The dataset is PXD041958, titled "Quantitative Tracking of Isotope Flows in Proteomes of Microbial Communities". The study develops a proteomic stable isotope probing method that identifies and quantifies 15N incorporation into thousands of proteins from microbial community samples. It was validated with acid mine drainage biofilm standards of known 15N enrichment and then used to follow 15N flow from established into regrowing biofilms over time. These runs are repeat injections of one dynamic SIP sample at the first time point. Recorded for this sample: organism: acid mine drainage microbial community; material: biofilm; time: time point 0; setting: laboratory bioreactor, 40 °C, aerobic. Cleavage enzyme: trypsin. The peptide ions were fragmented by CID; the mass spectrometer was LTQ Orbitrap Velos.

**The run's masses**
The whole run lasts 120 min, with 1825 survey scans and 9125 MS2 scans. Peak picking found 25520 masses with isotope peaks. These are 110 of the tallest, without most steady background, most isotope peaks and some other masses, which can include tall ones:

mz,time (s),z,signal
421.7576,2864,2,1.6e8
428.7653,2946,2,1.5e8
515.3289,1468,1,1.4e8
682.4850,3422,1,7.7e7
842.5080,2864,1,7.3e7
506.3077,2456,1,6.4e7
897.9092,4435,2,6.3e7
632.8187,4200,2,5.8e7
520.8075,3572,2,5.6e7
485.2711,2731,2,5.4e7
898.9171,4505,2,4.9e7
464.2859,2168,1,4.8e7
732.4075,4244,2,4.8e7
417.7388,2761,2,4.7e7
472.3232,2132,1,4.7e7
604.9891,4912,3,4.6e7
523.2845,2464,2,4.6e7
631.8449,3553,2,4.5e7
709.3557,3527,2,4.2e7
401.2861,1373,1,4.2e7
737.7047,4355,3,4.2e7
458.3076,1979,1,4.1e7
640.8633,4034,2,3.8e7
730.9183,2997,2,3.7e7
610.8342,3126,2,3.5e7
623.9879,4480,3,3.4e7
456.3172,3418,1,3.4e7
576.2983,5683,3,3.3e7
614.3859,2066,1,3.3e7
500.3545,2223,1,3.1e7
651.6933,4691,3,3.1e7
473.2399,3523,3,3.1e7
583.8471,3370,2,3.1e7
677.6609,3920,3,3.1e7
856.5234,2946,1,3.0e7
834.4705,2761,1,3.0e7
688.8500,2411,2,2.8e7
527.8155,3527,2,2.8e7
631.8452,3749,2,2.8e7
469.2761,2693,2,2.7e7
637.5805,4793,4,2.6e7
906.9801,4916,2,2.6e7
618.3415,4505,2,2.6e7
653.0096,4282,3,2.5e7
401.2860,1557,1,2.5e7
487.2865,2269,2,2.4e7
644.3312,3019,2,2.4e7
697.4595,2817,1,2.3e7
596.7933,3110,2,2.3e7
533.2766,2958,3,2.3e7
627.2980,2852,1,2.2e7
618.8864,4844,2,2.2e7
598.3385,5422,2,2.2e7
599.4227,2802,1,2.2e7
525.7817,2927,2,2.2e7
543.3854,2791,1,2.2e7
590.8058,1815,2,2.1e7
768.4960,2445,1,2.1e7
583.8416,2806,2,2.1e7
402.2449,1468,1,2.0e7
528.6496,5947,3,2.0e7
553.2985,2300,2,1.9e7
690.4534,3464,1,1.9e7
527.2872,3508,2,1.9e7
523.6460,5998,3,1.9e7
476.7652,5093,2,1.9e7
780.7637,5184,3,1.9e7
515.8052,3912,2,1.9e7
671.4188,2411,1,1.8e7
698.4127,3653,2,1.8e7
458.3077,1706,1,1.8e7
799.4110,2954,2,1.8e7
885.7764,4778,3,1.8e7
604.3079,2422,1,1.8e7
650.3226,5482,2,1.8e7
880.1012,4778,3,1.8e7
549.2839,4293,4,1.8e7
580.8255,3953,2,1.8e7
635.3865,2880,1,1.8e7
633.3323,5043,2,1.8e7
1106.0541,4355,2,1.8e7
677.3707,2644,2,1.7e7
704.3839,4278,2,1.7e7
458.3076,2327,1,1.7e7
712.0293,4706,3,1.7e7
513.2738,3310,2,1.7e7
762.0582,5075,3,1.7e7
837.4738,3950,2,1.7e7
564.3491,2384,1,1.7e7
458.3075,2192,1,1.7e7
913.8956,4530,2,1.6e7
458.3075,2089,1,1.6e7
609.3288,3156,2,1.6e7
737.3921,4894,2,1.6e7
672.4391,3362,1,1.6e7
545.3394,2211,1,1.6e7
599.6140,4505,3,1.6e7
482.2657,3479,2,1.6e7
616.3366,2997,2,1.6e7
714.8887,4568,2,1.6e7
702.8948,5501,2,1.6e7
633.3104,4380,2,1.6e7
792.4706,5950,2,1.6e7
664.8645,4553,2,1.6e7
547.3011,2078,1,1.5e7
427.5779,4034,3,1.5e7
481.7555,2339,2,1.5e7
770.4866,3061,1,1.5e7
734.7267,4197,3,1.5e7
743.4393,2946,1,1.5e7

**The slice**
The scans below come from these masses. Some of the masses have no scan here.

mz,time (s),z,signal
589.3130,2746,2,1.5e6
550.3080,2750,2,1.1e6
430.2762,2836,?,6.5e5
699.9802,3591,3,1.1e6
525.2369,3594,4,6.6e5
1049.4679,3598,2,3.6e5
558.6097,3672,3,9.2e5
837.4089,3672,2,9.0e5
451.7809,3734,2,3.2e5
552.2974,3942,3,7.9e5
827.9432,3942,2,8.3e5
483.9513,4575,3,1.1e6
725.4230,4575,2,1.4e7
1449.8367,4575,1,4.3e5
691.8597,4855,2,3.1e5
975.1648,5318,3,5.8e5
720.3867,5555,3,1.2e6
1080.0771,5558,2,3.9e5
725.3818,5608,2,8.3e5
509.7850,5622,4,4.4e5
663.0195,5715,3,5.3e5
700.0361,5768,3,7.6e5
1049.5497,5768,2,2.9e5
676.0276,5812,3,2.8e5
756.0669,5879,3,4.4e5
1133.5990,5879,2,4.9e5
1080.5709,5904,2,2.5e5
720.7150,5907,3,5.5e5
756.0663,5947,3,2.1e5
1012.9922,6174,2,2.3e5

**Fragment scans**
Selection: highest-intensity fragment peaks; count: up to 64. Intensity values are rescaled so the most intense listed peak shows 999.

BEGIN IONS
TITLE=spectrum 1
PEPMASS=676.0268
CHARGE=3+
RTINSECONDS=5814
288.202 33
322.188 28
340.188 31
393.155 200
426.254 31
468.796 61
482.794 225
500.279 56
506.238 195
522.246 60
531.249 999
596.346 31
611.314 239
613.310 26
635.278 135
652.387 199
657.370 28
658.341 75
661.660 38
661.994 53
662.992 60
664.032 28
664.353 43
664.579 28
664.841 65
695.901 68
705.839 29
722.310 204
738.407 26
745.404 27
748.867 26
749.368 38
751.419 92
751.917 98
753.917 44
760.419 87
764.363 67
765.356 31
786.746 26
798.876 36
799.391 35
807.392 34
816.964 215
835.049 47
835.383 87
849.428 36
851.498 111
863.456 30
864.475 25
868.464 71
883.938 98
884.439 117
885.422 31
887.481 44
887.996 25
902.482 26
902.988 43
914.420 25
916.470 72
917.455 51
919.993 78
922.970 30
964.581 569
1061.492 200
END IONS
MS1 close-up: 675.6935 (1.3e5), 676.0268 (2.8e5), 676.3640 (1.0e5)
Peak identities: 393.155 is y3, 506.238 is y4, 635.278 is y5, 722.310 is y6, 835.383 is y7, 1061.492 is y9, 531.249 is y9 2+, 863.456 is y15 2+, 919.993 is y16 2+, 738.407 is b7, 851.498 is b8, 426.254 is b8 2+, 964.581 is b9, 482.794 is b9 2+, 652.387 is b12 2+, 695.901 is b13 2+, 760.419 is b14 2+, 816.964 is b15 2+, 868.464 is b16 2+, 522.246 is y9-H2O 2+, 751.419 is b14-H2O 2+, 340.188 is internal-LPE, 751.917 is b14-H2O 2+ 13C
Candidate peptides:
1) SVLLSTHILPEISELCDR with an M+1 precursor: 99%

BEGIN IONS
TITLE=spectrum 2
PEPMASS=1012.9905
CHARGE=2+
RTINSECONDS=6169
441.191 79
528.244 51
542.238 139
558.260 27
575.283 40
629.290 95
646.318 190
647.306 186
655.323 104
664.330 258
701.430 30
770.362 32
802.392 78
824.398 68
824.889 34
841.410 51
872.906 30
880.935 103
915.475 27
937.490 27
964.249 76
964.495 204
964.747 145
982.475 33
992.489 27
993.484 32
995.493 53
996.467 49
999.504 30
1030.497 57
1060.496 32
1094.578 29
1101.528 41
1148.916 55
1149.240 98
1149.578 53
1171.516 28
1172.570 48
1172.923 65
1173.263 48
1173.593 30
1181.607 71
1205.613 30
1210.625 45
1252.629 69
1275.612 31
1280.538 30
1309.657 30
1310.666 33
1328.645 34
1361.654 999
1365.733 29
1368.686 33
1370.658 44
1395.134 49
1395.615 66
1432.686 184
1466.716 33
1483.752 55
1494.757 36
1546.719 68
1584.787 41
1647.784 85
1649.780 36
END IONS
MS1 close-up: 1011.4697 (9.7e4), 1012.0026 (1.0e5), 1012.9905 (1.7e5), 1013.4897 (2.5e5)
Peak identities: 441.191 is y3, 542.238 is y4, 655.323 is y5, 802.392 is y6, 915.475 is y7, 1030.497 is y8, 1101.528 is y9, 1361.654 is y11, 1432.686 is y12, 1546.719 is y13, 1647.784 is y14, 824.398 is y14 2+, 880.935 is y15 2+, 664.330 is b6, 995.493 is b9, 1370.658 is b12, 1483.752 is b13, 1584.787 is b14, 575.283 is b5-H2O, 646.318 is b6-H2O, 647.306 is b6-NH3, 1466.716 is b13-NH3
Candidate peptides:
1) TYITNAPYADLFLTYCR: 99%

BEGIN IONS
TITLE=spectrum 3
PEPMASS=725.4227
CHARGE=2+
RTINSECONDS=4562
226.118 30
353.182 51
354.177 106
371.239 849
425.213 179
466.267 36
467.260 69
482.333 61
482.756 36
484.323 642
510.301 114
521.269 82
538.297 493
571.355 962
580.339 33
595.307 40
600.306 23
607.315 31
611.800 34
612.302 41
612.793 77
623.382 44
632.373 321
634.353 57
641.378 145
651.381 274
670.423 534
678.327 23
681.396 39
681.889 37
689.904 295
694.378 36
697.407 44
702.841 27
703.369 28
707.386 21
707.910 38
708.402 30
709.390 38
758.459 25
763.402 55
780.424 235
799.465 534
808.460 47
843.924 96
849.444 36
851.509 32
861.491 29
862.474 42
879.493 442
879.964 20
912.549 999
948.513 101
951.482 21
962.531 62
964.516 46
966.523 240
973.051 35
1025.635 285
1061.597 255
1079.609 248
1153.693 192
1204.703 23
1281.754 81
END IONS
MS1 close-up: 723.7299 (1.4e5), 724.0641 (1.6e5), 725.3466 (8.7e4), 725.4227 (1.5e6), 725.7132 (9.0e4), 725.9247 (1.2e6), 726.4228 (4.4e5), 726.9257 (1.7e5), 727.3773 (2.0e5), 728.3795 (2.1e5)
Peak identities: 371.239 is y3, 484.323 is y4, 571.355 is y5, 670.423 is y6, 799.465 is y7, 912.549 is y8, 1025.635 is y9, 1153.693 is y10, 1281.754 is y11, 641.378 is y11 2+, 689.904 is y12 2+, 425.213 is b4, 538.297 is b5, 651.381 is b6, 780.424 is b7, 879.493 is b8, 966.523 is b9, 1079.609 is b10, 632.373 is y11-H2O 2+, 681.396 is y12-NH3 2+, 521.269 is b5-NH3, 634.353 is b6-NH3, 763.402 is b7-NH3, 948.513 is b9-H2O, 1061.597 is b10-H2O, 510.301 is a5, 623.382 is a6, 226.118 is internal-PQ, 354.177 is internal-PQQ, 467.260 is internal-PQQI, 709.390 is internal-PQQILE
Candidate peptides:
1) APQQILEVSLPVR: 99%

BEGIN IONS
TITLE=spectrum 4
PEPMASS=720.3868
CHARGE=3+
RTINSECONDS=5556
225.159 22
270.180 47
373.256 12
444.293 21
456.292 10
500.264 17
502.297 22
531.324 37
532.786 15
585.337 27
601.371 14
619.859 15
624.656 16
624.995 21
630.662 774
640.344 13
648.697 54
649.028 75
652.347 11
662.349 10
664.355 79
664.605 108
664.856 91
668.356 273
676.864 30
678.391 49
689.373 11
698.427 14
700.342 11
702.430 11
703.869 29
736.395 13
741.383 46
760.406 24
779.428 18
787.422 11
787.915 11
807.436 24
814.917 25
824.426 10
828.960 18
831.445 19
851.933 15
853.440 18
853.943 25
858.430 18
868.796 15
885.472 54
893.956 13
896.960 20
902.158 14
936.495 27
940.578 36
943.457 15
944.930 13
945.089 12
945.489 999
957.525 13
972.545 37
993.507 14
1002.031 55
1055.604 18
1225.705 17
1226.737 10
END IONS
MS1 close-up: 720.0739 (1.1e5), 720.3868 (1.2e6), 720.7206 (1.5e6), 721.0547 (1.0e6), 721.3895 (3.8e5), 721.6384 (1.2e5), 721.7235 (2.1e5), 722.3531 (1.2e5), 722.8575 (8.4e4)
Peak identities: 373.256 is y3, 444.293 is y4, 531.324 is y5, 678.391 is y6, 807.436 is y7, 532.786 is y9 2+, 703.869 is y12 2+, 760.406 is y13 2+, 853.440 is y14 2+, 896.960 is y15 2+, 945.489 is y16 2+, 630.662 is y16 3+, 1002.031 is y17 2+, 270.180 is b3, 640.344 is b6, 676.864 is b12 2+, 741.383 is b13 2+, 814.917 is b14 2+, 858.430 is b15 2+, 893.956 is b16 2+, 993.507 is y17-NH3 2+, 668.356 is b12-NH3 2+, 853.943 is y14 2+ 13C
Candidate peptides:
1) GVIPSWLDVQKEQ[+0.9840]FSAVVR: 99%

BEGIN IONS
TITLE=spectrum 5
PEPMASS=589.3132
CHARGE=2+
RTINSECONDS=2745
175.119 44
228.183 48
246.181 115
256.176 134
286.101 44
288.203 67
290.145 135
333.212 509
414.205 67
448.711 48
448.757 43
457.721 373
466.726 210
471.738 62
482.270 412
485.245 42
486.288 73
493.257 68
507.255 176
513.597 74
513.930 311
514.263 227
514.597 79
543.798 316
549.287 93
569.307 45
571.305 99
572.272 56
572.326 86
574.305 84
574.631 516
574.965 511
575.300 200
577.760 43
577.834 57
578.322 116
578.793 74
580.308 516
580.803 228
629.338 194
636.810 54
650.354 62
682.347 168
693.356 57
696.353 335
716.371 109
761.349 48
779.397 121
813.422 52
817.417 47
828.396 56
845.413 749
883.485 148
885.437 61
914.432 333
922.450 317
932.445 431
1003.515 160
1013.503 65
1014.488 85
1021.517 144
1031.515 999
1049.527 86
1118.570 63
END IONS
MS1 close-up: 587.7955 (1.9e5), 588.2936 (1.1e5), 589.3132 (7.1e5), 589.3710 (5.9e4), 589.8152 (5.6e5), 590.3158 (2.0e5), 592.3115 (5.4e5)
Peak identities: 246.181 is y2, 333.212 is y3, 549.287 is y5, 696.353 is y6, 922.450 is y8, 1021.517 is y9, 256.176 is b2, 482.270 is b4, 629.338 is b5, 716.371 is b6, 845.413 is b7, 932.445 is b8, 466.726 is b8 2+, 1031.515 is b9, 1003.515 is y9-H2O, 414.205 is b7-H2O 2+, 914.432 is b8-H2O, 457.721 is b8-H2O 2+, 1013.503 is b9-H2O, 1014.488 is b9-NH3, 507.255 is b9-H2O 2+, 228.183 is a2, 817.417 is a7, 580.308 is p-H2O 2+, 580.803 is p-NH3 2+
Candidate peptides:
1) RVPEFSESVK: 99%

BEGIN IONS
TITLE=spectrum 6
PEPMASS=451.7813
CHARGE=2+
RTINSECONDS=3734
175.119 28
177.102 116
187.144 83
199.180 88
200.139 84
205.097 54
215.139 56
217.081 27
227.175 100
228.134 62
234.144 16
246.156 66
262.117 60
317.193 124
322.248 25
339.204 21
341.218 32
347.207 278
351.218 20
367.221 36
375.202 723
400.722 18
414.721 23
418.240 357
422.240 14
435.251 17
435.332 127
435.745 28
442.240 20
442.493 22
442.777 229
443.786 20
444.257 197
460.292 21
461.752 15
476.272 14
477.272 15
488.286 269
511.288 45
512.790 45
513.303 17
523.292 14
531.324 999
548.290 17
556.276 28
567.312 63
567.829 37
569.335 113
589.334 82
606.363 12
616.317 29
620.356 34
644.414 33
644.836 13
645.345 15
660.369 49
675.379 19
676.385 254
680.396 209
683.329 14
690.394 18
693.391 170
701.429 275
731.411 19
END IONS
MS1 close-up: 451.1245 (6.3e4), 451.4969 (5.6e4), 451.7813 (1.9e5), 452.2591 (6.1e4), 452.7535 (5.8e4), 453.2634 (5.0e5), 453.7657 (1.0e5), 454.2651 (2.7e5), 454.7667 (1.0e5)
Peak identities: 234.144 is y2, 476.272 is y4, 676.385 is y6, 227.175 is b2, 199.180 is a2, 442.777 is p-H2O 2+
Candidate peptides:
1) ILSLIESK: 80%

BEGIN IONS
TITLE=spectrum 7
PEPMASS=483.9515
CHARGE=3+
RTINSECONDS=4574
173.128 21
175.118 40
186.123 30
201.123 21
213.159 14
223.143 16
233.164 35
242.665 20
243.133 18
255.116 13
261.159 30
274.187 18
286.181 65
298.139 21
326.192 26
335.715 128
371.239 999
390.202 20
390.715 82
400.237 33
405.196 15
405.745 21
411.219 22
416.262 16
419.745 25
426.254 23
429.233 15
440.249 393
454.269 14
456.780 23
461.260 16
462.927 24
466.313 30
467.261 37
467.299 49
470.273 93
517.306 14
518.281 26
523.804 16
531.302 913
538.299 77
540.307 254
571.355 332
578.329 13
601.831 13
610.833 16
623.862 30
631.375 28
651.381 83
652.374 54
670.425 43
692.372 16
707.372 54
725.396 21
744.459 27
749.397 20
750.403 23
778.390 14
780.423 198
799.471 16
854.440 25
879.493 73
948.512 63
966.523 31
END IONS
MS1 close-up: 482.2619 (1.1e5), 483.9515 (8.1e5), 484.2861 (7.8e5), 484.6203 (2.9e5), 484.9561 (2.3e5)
Same neutral mass as scan 3, in a different charge state and at about the same time. Recurring here: that scan's b6, b7, b8, b9, y3, y5, y6 and y7.
Peak identities: 175.118 is y1, 274.187 is y2, 371.239 is y3, 186.123 is y3 2+, 242.665 is y4 2+, 571.355 is y5, 286.181 is y5 2+, 670.425 is y6, 335.715 is y6 2+, 799.471 is y7, 400.237 is y7 2+, 456.780 is y8 2+, 538.299 is b5, 651.381 is b6, 780.423 is b7, 879.493 is b8, 966.523 is b9, 466.313 is y4-H2O, 467.299 is y4-NH3, 948.512 is b9-H2O, 173.128 is internal-SL-CO, 201.123 is internal-SL, 243.133 is internal-LE, 429.233 is internal-LEVS, 467.261 is internal-PQQI
Candidate peptides:
1) APQQILEVSLPVR: 99%

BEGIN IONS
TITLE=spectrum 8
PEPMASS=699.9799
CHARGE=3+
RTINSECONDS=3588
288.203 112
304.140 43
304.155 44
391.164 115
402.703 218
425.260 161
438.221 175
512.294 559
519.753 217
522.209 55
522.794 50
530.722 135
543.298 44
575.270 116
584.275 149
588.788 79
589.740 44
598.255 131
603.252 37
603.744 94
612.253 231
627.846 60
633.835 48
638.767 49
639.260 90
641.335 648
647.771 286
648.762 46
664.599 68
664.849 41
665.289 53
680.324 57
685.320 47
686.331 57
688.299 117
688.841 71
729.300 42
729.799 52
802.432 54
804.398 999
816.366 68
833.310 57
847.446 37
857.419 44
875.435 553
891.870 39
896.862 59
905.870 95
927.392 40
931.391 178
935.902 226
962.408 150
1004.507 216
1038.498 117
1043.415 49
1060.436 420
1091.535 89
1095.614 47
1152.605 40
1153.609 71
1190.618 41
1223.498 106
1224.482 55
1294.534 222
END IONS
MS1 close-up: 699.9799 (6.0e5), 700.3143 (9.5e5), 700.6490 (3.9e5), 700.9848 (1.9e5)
Peak identities: 288.203 is y2, 425.260 is y3, 512.294 is y4, 641.335 is y5, 804.398 is y6, 402.703 is y6 2+, 875.435 is y7, 438.221 is y7 2+, 1038.498 is y8, 519.753 is y8 2+, 584.275 is y9 2+, 935.902 is y15 2+, 685.320 is b6, 816.366 is b7, 931.391 is b8, 1060.436 is b9, 530.722 is b9 2+, 1223.498 is b10, 612.253 is b10 2+, 1294.534 is b11, 647.771 is b11 2+, 729.300 is b12 2+, 905.870 is b15 2+, 962.408 is b16 2+, 857.419 is y7-H2O, 575.270 is y9-H2O 2+, 927.392 is y15-NH3 2+, 1043.415 is b9-NH3, 522.209 is b9-NH3 2+, 603.252 is b10-H2O 2+, 603.744 is b10-NH3 2+, 638.767 is b11-H2O 2+, 639.260 is b11-NH3 2+, 896.862 is b15-H2O 2+, 729.799 is b12 2+ 13C
Candidate peptides:
1) NIGRDEMDEYAYESHLR: 99%

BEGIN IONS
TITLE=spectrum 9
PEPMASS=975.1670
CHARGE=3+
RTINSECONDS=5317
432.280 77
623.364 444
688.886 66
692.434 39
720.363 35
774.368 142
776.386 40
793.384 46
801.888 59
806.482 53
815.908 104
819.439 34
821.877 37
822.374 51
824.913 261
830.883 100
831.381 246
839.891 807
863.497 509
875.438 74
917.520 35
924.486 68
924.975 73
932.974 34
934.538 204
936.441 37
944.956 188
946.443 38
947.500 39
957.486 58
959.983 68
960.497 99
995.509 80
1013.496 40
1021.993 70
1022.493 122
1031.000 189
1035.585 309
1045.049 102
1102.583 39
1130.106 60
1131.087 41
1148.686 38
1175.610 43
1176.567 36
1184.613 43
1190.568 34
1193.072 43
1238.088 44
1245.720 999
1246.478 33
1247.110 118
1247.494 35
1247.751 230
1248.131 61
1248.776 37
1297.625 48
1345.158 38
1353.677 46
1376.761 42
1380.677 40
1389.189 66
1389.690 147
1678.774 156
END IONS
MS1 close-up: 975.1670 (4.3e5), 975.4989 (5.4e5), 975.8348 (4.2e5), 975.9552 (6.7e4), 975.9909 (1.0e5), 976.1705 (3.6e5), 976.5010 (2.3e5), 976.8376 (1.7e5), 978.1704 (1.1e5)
Peak identities: 432.280 is y4, 692.434 is y6, 806.482 is y7, 863.497 is y8, 934.538 is y9, 1035.585 is y10, 1148.686 is y11, 1245.720 is y12, 623.364 is y12 2+, 1376.761 is y13, 688.886 is y13 2+, 1102.583 is y20 2+, 720.363 is b7, 819.439 is b8, 947.500 is b9, 1175.610 is b11, 774.368 is b14 2+, 1678.774 is b15, 839.891 is b15 2+, 944.956 is b17 2+, 1031.000 is b19 2+, 1353.677 is b25 2+, 1389.189 is b26 2+, 917.520 is y9-NH3, 830.883 is b15-H2O 2+, 831.381 is b15-NH3 2+, 936.441 is b17-NH3 2+, 1021.993 is b19-H2O 2+, 1022.493 is b19-NH3 2+, 1238.088 is b23-NH3 2+, 1345.158 is b25-NH3 2+, 1380.677 is b26-NH3 2+, 1389.690 is b26 2+ 13C
Candidate peptides:
1) TTAGNFKVQLDEENMPITAGNFITLAK: 99%

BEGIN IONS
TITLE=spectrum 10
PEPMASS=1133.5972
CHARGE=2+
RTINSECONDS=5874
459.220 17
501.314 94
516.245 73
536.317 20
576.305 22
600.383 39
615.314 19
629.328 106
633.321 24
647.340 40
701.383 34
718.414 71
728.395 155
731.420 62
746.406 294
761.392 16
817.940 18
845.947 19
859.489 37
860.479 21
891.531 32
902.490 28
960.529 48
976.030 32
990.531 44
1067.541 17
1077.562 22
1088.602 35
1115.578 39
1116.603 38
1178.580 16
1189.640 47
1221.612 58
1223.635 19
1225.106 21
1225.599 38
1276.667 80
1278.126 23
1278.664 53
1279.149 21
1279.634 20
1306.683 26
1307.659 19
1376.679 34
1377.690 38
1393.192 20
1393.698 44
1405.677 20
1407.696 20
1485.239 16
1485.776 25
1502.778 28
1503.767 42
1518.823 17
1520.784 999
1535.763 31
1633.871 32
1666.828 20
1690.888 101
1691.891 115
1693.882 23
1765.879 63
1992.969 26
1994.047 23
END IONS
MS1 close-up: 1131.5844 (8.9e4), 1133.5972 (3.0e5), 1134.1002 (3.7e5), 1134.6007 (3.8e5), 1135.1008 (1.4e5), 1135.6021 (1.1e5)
Peak identities: 501.314 is y4, 600.383 is y5, 731.420 is y6, 859.489 is y7, 960.529 is y8, 1088.602 is y9, 1189.640 is y10, 1276.667 is y11, 1520.784 is y13, 1633.871 is y14, 1690.888 is y15, 845.947 is y15 2+, 902.490 is y16 2+, 976.030 is y17 2+, 576.305 is b5, 633.321 is b6, 746.406 is b7, 990.531 is b9, 1077.562 is b10, 1306.683 is b12, 1407.696 is b13, 1535.763 is b14, 1666.828 is b15, 1765.879 is b16, 1502.778 is y13-H2O, 1503.767 is y13-NH3, 615.314 is b6-H2O, 728.395 is b7-H2O, 718.414 is a7, 1278.664 is a12, 459.220 is internal-TQTQ, 1691.891 is y15 13C
Candidate peptides:
1) VSQ[+0.9840]FLGLPFSTQTQMVNIVR: 95%

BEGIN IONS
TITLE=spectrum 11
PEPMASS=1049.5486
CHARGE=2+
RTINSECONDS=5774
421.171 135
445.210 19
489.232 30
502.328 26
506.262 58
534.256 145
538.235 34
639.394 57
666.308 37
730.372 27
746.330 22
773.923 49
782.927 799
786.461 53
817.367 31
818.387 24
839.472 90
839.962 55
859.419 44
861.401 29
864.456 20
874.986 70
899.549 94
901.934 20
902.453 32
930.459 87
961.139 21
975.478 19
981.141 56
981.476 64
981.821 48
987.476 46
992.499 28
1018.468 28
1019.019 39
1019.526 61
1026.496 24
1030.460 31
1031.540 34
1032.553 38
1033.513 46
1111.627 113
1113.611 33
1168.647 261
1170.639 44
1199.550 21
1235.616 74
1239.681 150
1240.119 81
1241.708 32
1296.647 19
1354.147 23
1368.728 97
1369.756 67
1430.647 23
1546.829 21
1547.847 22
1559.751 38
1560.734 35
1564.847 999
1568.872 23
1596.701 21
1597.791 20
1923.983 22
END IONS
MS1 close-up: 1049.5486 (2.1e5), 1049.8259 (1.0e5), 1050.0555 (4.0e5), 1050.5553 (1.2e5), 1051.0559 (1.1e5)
Peak identities: 639.394 is y5, 786.461 is y6, 899.549 is y7, 1111.627 is y9, 1168.647 is y10, 1239.681 is y11, 1368.728 is y12, 1564.847 is y14, 782.927 is y14 2+, 839.472 is y15 2+, 874.986 is y16 2+, 421.171 is b4, 534.256 is b5, 730.372 is b7, 859.419 is b8, 930.459 is b9, 987.476 is b10, 1199.550 is b12, 1923.983 is b18, 1546.829 is y14-H2O, 773.923 is y14-H2O 2+, 506.262 is a5
Candidate peptides:
1) GYEAIPVEAGPDLFHTLLR: 99%

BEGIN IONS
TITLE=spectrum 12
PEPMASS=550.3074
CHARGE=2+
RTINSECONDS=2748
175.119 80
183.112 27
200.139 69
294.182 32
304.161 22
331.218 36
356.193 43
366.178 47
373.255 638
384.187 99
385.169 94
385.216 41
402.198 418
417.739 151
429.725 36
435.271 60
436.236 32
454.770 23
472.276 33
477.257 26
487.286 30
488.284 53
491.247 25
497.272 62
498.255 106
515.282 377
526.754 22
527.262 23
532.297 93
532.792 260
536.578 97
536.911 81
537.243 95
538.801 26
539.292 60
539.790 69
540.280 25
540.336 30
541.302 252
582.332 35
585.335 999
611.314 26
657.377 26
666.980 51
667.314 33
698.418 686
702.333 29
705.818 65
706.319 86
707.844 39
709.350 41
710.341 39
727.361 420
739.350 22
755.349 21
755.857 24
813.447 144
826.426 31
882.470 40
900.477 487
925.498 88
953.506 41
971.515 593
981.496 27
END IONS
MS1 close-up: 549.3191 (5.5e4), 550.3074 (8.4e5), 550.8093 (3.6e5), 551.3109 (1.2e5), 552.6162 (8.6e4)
Peak identities: 175.119 is y1, 373.255 is y3, 488.284 is y4, 585.335 is y5, 698.418 is y6, 813.447 is y7, 900.477 is y8, 971.515 is y9, 200.139 is b2, 402.198 is b4, 515.282 is b5, 727.361 is b7, 826.426 is b8, 925.498 is b9, 882.470 is y8-H2O, 953.506 is y9-H2O, 477.257 is y9-H2O 2+, 183.112 is b2-NH3, 384.187 is b4-H2O, 385.169 is b4-NH3, 497.272 is b5-H2O, 498.255 is b5-NH3, 709.350 is b7-H2O, 710.341 is b7-NH3, 487.286 is a5, 541.302 is p-H2O 2+
Candidate peptides:
1) KASDIPDVVR: 99%

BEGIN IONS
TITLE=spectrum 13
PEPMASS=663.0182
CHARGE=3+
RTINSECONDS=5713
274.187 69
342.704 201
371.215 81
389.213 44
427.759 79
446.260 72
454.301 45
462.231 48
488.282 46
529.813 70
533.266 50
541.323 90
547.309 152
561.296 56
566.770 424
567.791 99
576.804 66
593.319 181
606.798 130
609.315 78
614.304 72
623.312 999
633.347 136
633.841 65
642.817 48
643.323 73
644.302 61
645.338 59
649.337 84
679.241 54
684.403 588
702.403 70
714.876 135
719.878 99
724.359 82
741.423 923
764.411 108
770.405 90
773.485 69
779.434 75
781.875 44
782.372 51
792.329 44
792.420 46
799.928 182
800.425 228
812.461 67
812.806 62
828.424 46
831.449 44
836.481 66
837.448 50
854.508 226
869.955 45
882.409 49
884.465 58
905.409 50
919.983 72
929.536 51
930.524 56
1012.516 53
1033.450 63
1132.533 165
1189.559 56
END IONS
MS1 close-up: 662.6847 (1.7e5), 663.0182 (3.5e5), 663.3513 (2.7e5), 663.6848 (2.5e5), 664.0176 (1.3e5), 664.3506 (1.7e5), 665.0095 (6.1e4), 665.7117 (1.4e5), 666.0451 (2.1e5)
Peak identities: 446.260 is y4, 547.309 is y5, 773.485 is y7, 593.319 is y11 2+, 800.425 is b7, 606.798 is b11 2+, 719.878 is b13 2+, 770.405 is b14 2+, 884.465 is b16 2+, 919.983 is b17 2+, 533.266 is b10-H2O 2+
Candidate peptides:
1) THITIFSPGEEILTDIAK with an M+2 precursor: 30%

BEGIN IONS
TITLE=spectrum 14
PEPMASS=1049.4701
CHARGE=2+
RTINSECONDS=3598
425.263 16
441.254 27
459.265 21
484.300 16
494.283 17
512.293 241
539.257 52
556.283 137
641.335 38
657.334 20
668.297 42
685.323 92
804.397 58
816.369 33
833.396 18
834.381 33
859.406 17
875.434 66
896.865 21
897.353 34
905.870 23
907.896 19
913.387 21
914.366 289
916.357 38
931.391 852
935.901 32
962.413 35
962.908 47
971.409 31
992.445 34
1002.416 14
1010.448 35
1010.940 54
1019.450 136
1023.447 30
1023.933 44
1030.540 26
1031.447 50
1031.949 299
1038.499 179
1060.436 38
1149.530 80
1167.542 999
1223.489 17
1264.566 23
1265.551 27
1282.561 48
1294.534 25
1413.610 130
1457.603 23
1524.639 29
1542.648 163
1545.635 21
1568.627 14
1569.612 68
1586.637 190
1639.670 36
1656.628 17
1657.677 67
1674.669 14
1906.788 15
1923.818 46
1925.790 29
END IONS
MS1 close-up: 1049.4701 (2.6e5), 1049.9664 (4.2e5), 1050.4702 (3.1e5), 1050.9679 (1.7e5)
The same neutral mass as scan 8, at another charge and at about the same time. Recurring here: that scan's b16 2+, y3, y4, y5, y6, y7, y8 and y15 2+.
Peak identities: 425.263 is y3, 512.293 is y4, 641.335 is y5, 804.397 is y6, 875.434 is y7, 1038.499 is y8, 1167.542 is y9, 1282.561 is y10, 1413.610 is y11, 1542.648 is y12, 1657.677 is y13, 935.901 is y15 2+, 992.445 is y16 2+, 441.254 is b4, 556.283 is b5, 685.323 is b6, 816.369 is b7, 931.391 is b8, 1060.436 is b9, 1223.489 is b10, 1294.534 is b11, 1457.603 is b12, 1586.637 is b13, 905.870 is b15 2+, 1923.818 is b16, 962.413 is b16 2+, 494.283 is y4-H2O, 1149.530 is y9-H2O, 1264.566 is y10-H2O, 1265.551 is y10-NH3, 1524.639 is y12-H2O, 1639.670 is y13-H2O, 539.257 is b5-NH3, 668.297 is b6-NH3, 913.387 is b8-H2O, 914.366 is b8-NH3, 1568.627 is b13-H2O, 1569.612 is b13-NH3, 896.865 is b15-H2O 2+, 897.353 is b15-NH3 2+, 1906.788 is b16-NH3, 657.334 is a6, 962.908 is b16 2+ 13C
Candidate peptides:
1) NIGRDEMDEYAYESHLR: 99%

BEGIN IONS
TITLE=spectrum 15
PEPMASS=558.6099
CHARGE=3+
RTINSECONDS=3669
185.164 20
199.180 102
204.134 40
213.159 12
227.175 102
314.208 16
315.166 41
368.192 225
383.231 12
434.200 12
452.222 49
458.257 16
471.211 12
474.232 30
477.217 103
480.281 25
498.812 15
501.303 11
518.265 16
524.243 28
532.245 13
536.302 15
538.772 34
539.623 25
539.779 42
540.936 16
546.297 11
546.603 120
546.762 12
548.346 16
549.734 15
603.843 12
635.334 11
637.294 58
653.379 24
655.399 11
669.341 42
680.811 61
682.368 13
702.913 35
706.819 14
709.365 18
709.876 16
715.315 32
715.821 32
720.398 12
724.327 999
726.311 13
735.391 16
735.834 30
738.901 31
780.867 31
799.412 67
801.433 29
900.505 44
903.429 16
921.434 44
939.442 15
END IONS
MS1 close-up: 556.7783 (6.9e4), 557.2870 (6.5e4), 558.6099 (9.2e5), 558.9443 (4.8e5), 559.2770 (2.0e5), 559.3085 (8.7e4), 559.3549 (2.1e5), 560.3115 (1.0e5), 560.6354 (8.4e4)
Peak identities: 204.134 is y2, 368.192 is y6 2+, 474.232 is y8 2+, 637.294 is y10 2+, 680.811 is y11 2+, 724.327 is y12 2+, 780.867 is y13 2+, 227.175 is b2, 314.208 is b3, 939.442 is b8, 546.762 is y9-H2O 2+, 715.315 is y12-H2O 2+, 383.231 is b4-H2O, 921.434 is b8-H2O, 199.180 is a2, 715.821 is y12-H2O 2+ 13C
Candidate peptides:
1) LLSSYYPDYRPDGK: 99%

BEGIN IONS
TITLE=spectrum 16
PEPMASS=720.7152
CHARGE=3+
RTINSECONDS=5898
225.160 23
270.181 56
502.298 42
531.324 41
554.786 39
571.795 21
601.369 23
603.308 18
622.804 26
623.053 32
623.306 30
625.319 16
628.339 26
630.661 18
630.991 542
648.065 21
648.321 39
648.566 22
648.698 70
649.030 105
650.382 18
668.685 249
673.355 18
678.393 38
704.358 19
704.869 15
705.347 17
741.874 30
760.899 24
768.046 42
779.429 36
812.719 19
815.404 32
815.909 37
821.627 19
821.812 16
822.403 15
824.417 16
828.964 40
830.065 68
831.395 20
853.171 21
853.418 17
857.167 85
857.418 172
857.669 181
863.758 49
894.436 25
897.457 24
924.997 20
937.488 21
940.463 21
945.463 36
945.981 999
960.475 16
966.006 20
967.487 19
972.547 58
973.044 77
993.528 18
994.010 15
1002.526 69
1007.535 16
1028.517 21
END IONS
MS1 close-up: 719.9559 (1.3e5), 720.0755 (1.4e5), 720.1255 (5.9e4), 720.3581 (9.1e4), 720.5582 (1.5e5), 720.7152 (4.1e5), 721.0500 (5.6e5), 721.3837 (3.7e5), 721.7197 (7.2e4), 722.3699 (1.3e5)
Compared with scan 4, the neutral mass is about 0.99 Da heavier. The peaks in common include that scan's b3, y5 and y6. Moved by the same mass, divided by the ion's charge: scan 4's b13 2+ to 741.874, b14 2+ to 815.404, b16 2+ to 894.436, y12 2+ to 704.358, y13 2+ to 760.899.
Peak identities: 531.324 is y5, 678.393 is y6, 704.358 is y12 2+, 760.899 is y13 2+, 897.457 is y15 2+, 945.981 is y16 2+, 630.991 is y16 3+, 1002.526 is y17 2+, 668.685 is y17 3+, 270.181 is b3, 741.874 is b13 2+, 815.404 is b14 2+, 894.436 is b16 2+, 994.010 is y17-NH3 2+, 815.909 is b14 2+ 13C
Candidate peptides:
1) GVIPSWLDVQ[+0.9840]KEQ[+0.9840]FSAVVR: 95%

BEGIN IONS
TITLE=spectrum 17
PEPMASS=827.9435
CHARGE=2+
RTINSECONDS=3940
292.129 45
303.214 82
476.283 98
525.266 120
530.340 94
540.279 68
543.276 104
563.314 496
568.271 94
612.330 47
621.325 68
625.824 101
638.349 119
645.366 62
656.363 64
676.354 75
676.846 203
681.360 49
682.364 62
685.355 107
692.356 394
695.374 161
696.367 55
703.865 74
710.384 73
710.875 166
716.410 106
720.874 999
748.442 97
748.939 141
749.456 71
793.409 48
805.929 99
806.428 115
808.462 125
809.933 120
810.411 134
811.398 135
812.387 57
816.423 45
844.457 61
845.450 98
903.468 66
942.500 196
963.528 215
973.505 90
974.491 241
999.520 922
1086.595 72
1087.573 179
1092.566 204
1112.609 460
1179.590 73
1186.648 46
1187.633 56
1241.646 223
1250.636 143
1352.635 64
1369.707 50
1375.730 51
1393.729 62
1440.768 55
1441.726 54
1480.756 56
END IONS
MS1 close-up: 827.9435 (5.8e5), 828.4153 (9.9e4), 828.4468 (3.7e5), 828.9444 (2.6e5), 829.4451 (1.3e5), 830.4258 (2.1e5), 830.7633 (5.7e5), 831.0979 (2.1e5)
Peak identities: 476.283 is y4, 563.314 is y5, 692.356 is y6, 942.500 is y8, 999.520 is y9, 1112.609 is y10, 1241.646 is y11, 621.325 is y11 2+, 1369.707 is y12, 685.355 is y12 2+, 720.874 is y13 2+, 543.276 is b5, 656.363 is b6, 963.528 is b9, 1092.566 is b10, 1179.590 is b11, 1393.729 is b13, 1480.756 is b14, 811.398 is y7-H2O, 812.387 is y7-NH3, 676.354 is y12-H2O 2+, 676.846 is y12-NH3 2+, 525.266 is b5-H2O, 638.349 is b6-H2O, 695.374 is b7-H2O, 808.462 is b8-H2O, 1375.730 is b13-H2O
Candidate peptides:
1) TIAQELGLHESTISR: 99%

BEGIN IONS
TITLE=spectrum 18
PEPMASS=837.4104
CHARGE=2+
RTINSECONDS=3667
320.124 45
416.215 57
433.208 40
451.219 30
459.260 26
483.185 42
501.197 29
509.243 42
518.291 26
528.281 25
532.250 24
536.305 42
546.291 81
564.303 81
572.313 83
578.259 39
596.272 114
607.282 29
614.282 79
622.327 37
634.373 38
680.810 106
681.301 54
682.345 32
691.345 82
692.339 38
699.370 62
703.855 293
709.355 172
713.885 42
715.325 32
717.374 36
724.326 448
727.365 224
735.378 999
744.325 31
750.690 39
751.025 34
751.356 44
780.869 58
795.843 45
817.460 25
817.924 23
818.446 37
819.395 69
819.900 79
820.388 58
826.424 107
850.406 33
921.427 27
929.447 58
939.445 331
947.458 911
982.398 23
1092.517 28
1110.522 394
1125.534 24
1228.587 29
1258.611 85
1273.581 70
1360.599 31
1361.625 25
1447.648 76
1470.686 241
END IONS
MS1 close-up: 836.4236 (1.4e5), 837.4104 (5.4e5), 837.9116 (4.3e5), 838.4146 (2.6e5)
The same neutral mass as scan 15, at another charge and at about the same time. The peaks in common include that scan's b8, y11 2+, y12 2+ and y13 2+.
Peak identities: 416.215 is y4, 572.313 is y5, 735.378 is y6, 850.406 is y7, 947.458 is y8, 1110.522 is y9, 1273.581 is y10, 680.810 is y11 2+, 1447.648 is y12, 724.326 is y12 2+, 780.869 is y13 2+, 564.303 is b5, 727.365 is b6, 939.445 is b8, 1258.611 is b10, 1470.686 is b12, 717.374 is y6-H2O, 929.447 is y8-H2O, 1092.517 is y9-H2O, 715.325 is y12-H2O 2+, 546.291 is b5-H2O, 709.355 is b6-H2O, 921.427 is b8-H2O, 536.305 is a5, 699.370 is a6, 451.219 is internal-LSSY, 501.197 is internal-SSYY, 532.250 is internal-PDYR, 744.325 is internal-PDYRPD
Candidate peptides:
1) LLSSYYPDYRPDGK: 99%

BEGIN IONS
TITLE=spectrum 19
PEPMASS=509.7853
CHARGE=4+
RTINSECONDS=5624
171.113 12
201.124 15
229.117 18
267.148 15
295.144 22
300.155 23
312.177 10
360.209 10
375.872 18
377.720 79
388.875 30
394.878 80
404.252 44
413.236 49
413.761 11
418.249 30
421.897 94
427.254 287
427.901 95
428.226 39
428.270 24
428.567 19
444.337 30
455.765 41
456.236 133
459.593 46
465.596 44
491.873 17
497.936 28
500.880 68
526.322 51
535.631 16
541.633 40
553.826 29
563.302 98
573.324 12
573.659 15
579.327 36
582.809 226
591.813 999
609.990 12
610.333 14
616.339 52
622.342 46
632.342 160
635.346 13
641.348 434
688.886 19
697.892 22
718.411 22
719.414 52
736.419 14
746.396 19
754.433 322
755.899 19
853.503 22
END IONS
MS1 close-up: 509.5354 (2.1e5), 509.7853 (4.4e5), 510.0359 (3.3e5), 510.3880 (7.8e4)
Peak identities: 312.177 is y2, 456.236 is y8 2+, 563.302 is y10 2+, 375.872 is y10 3+, 591.813 is y11 2+, 394.878 is y11 3+, 427.901 is y12 3+, 697.892 is y13 2+, 465.596 is y13 3+, 541.633 is y15 3+, 579.327 is y16 3+, 622.342 is y17 3+, 171.113 is b2, 300.155 is b3, 413.236 is b4, 526.322 is b5, 641.348 is b6, 754.433 is b7, 853.503 is b8, 582.809 is y11-H2O 2+, 632.342 is y12-H2O 2+, 688.886 is y13-H2O 2+, 746.396 is y14-H2O 2+, 736.419 is b7-H2O, 201.124 is internal-ID-CO, 229.117 is internal-ID
Candidate peptides:
1) LGELIDLVGTIGLGDKEHR with an M+1 precursor: 99%

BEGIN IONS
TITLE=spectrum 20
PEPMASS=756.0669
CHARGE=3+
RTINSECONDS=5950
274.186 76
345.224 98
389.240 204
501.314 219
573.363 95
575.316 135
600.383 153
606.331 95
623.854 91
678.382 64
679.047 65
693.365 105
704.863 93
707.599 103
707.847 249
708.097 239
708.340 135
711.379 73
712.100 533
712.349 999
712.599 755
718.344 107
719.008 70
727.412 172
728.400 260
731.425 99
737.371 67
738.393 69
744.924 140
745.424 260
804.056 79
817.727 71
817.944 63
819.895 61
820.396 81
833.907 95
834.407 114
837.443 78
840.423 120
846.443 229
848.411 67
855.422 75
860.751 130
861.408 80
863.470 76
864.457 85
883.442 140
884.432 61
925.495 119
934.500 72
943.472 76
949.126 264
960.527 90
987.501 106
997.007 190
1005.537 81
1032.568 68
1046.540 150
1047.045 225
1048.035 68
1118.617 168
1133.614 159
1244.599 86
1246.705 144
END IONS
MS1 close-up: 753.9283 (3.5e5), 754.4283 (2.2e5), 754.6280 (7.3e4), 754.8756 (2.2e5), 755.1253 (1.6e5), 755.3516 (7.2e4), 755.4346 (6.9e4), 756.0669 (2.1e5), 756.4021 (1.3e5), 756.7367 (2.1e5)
The same neutral mass as scan 10, in a different charge state. A modification may sit on another residue here, which would move the fragments between the two sites. Shared peaks include that scan's y4, y5, y6 and y8.
Peak identities: 274.186 is y2, 501.314 is y4, 600.383 is y5, 731.425 is y6, 960.527 is y8, 846.443 is y15 2+, 575.316 is b5, 745.424 is b7, 837.443 is y15-H2O 2+, 727.412 is b7-H2O, 728.400 is b7-NH3
Candidate peptides:
1) VSQFLGLPFSTQ[+0.9840]TQMVNIVR: 80%

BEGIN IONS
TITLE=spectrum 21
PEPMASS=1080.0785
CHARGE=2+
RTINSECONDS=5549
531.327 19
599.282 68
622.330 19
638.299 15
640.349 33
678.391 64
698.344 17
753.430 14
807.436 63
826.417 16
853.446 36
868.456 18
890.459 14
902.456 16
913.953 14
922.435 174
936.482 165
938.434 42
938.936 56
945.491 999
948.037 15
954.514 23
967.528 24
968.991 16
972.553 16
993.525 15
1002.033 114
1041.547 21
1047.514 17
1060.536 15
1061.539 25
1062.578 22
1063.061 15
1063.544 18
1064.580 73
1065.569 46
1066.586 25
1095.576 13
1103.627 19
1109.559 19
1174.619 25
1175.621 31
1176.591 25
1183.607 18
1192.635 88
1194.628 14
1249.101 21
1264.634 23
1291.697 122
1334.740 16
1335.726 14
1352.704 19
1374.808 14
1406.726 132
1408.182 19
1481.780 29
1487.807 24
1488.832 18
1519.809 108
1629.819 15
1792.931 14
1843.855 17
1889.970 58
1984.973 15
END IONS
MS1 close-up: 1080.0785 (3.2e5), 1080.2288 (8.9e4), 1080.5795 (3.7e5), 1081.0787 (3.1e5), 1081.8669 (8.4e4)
Same neutral mass as scan 4, in a different charge state and at about the same time. Shared peaks include scan 4's b6, y5, y6, y7, y14 2+, y16 2+ and y17 2+.
Peak identities: 531.327 is y5, 678.391 is y6, 807.436 is y7, 936.482 is y8, 1064.580 is y9, 1192.635 is y10, 1291.697 is y11, 1406.726 is y12, 1519.809 is y13, 853.446 is y14 2+, 1792.931 is y15, 1889.970 is y16, 945.491 is y16 2+, 1002.033 is y17 2+, 640.349 is b6, 753.430 is b7, 868.456 is b8, 967.528 is b9, 1095.576 is b10, 1352.704 is b12, 1481.780 is b13, 1174.619 is y10-H2O, 1175.621 is y10-NH3, 993.525 is y17-NH3 2+, 622.330 is b6-H2O, 599.282 is internal-PSWLD
Candidate peptides:
1) GVIPSWLDVQKEQ[+0.9840]FSAVVR: 99%

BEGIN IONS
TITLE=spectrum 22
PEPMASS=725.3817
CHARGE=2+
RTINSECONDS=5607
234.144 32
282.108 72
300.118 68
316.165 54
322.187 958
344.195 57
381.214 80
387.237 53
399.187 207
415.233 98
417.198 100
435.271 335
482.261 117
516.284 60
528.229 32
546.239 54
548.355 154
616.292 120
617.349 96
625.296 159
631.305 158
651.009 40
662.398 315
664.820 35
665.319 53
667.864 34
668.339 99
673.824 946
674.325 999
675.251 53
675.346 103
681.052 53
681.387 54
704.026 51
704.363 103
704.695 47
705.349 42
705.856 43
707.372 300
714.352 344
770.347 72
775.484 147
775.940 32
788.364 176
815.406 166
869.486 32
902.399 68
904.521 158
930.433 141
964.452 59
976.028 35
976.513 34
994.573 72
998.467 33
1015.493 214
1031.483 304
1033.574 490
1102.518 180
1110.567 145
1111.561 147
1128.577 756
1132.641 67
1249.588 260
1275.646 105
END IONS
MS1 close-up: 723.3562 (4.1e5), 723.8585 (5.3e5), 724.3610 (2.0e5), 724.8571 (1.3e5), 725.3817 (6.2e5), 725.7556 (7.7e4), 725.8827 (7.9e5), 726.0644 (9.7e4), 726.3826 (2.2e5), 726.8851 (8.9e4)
Peak identities: 322.187 is y2, 435.271 is y3, 548.355 is y4, 662.398 is y5, 775.484 is y6, 904.521 is y7, 1033.574 is y8, 1132.641 is y9, 617.349 is y10 2+, 667.864 is y11 2+, 417.198 is b4, 546.239 is b5, 788.364 is b7, 902.399 is b8, 1015.493 is b9, 1128.577 is b10, 1275.646 is b11, 300.118 is b3-H2O, 399.187 is b4-H2O, 528.229 is b5-H2O, 770.347 is b7-H2O, 998.467 is b9-NH3, 1110.567 is b10-H2O, 1111.561 is b10-NH3
Candidate peptides:
1) DTTVEEINLLFR: 99%

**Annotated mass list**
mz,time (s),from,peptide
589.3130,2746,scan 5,RVPEFSESVK
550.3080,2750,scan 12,KASDIPDVVR
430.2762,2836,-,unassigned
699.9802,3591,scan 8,NIGRDEMDEYAYESHLR
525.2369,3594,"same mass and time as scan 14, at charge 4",NIGRDEMDEYAYESHLR
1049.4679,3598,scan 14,NIGRDEMDEYAYESHLR
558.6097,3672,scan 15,LLSSYYPDYRPDGK
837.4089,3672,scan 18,LLSSYYPDYRPDGK
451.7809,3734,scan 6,ILSLIESK (uncertain)
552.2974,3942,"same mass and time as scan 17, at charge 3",TIAQELGLHESTISR
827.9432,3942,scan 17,TIAQELGLHESTISR
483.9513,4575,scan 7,APQQILEVSLPVR
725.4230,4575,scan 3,APQQILEVSLPVR
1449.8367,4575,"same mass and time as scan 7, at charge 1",APQQILEVSLPVR
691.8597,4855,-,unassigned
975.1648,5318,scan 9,TTAGNFKVQLDEENMPITAGNFITLAK
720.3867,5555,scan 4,GVIPSWLDVQKEQ[+0.9840]FSAVVR
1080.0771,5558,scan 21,GVIPSWLDVQKEQ[+0.9840]FSAVVR
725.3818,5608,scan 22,DTTVEEINLLFR
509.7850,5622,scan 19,LGELIDLVGTIGLGDKEHR with an M+1 precursor
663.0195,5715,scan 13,THITIFSPGEEILTDIAK with an M+2 precursor (only a guess)
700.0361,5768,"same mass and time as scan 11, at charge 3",GYEAIPVEAGPDLFHTLLR
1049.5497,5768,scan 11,GYEAIPVEAGPDLFHTLLR
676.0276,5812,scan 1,SVLLSTHILPEISELCDR with an M+1 precursor
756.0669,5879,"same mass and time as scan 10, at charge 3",VSQ[+0.9840]FLGLPFSTQTQMVNIVR
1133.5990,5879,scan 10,VSQ[+0.9840]FLGLPFSTQTQMVNIVR
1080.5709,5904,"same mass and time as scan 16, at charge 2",GVIPSWLDVQ[+0.9840]KEQ[+0.9840]FSAVVR
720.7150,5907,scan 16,GVIPSWLDVQ[+0.9840]KEQ[+0.9840]FSAVVR
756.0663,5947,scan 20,VSQFLGLPFSTQ[+0.9840]TQMVNIVR (uncertain)
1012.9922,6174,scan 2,TYITNAPYADLFLTYCR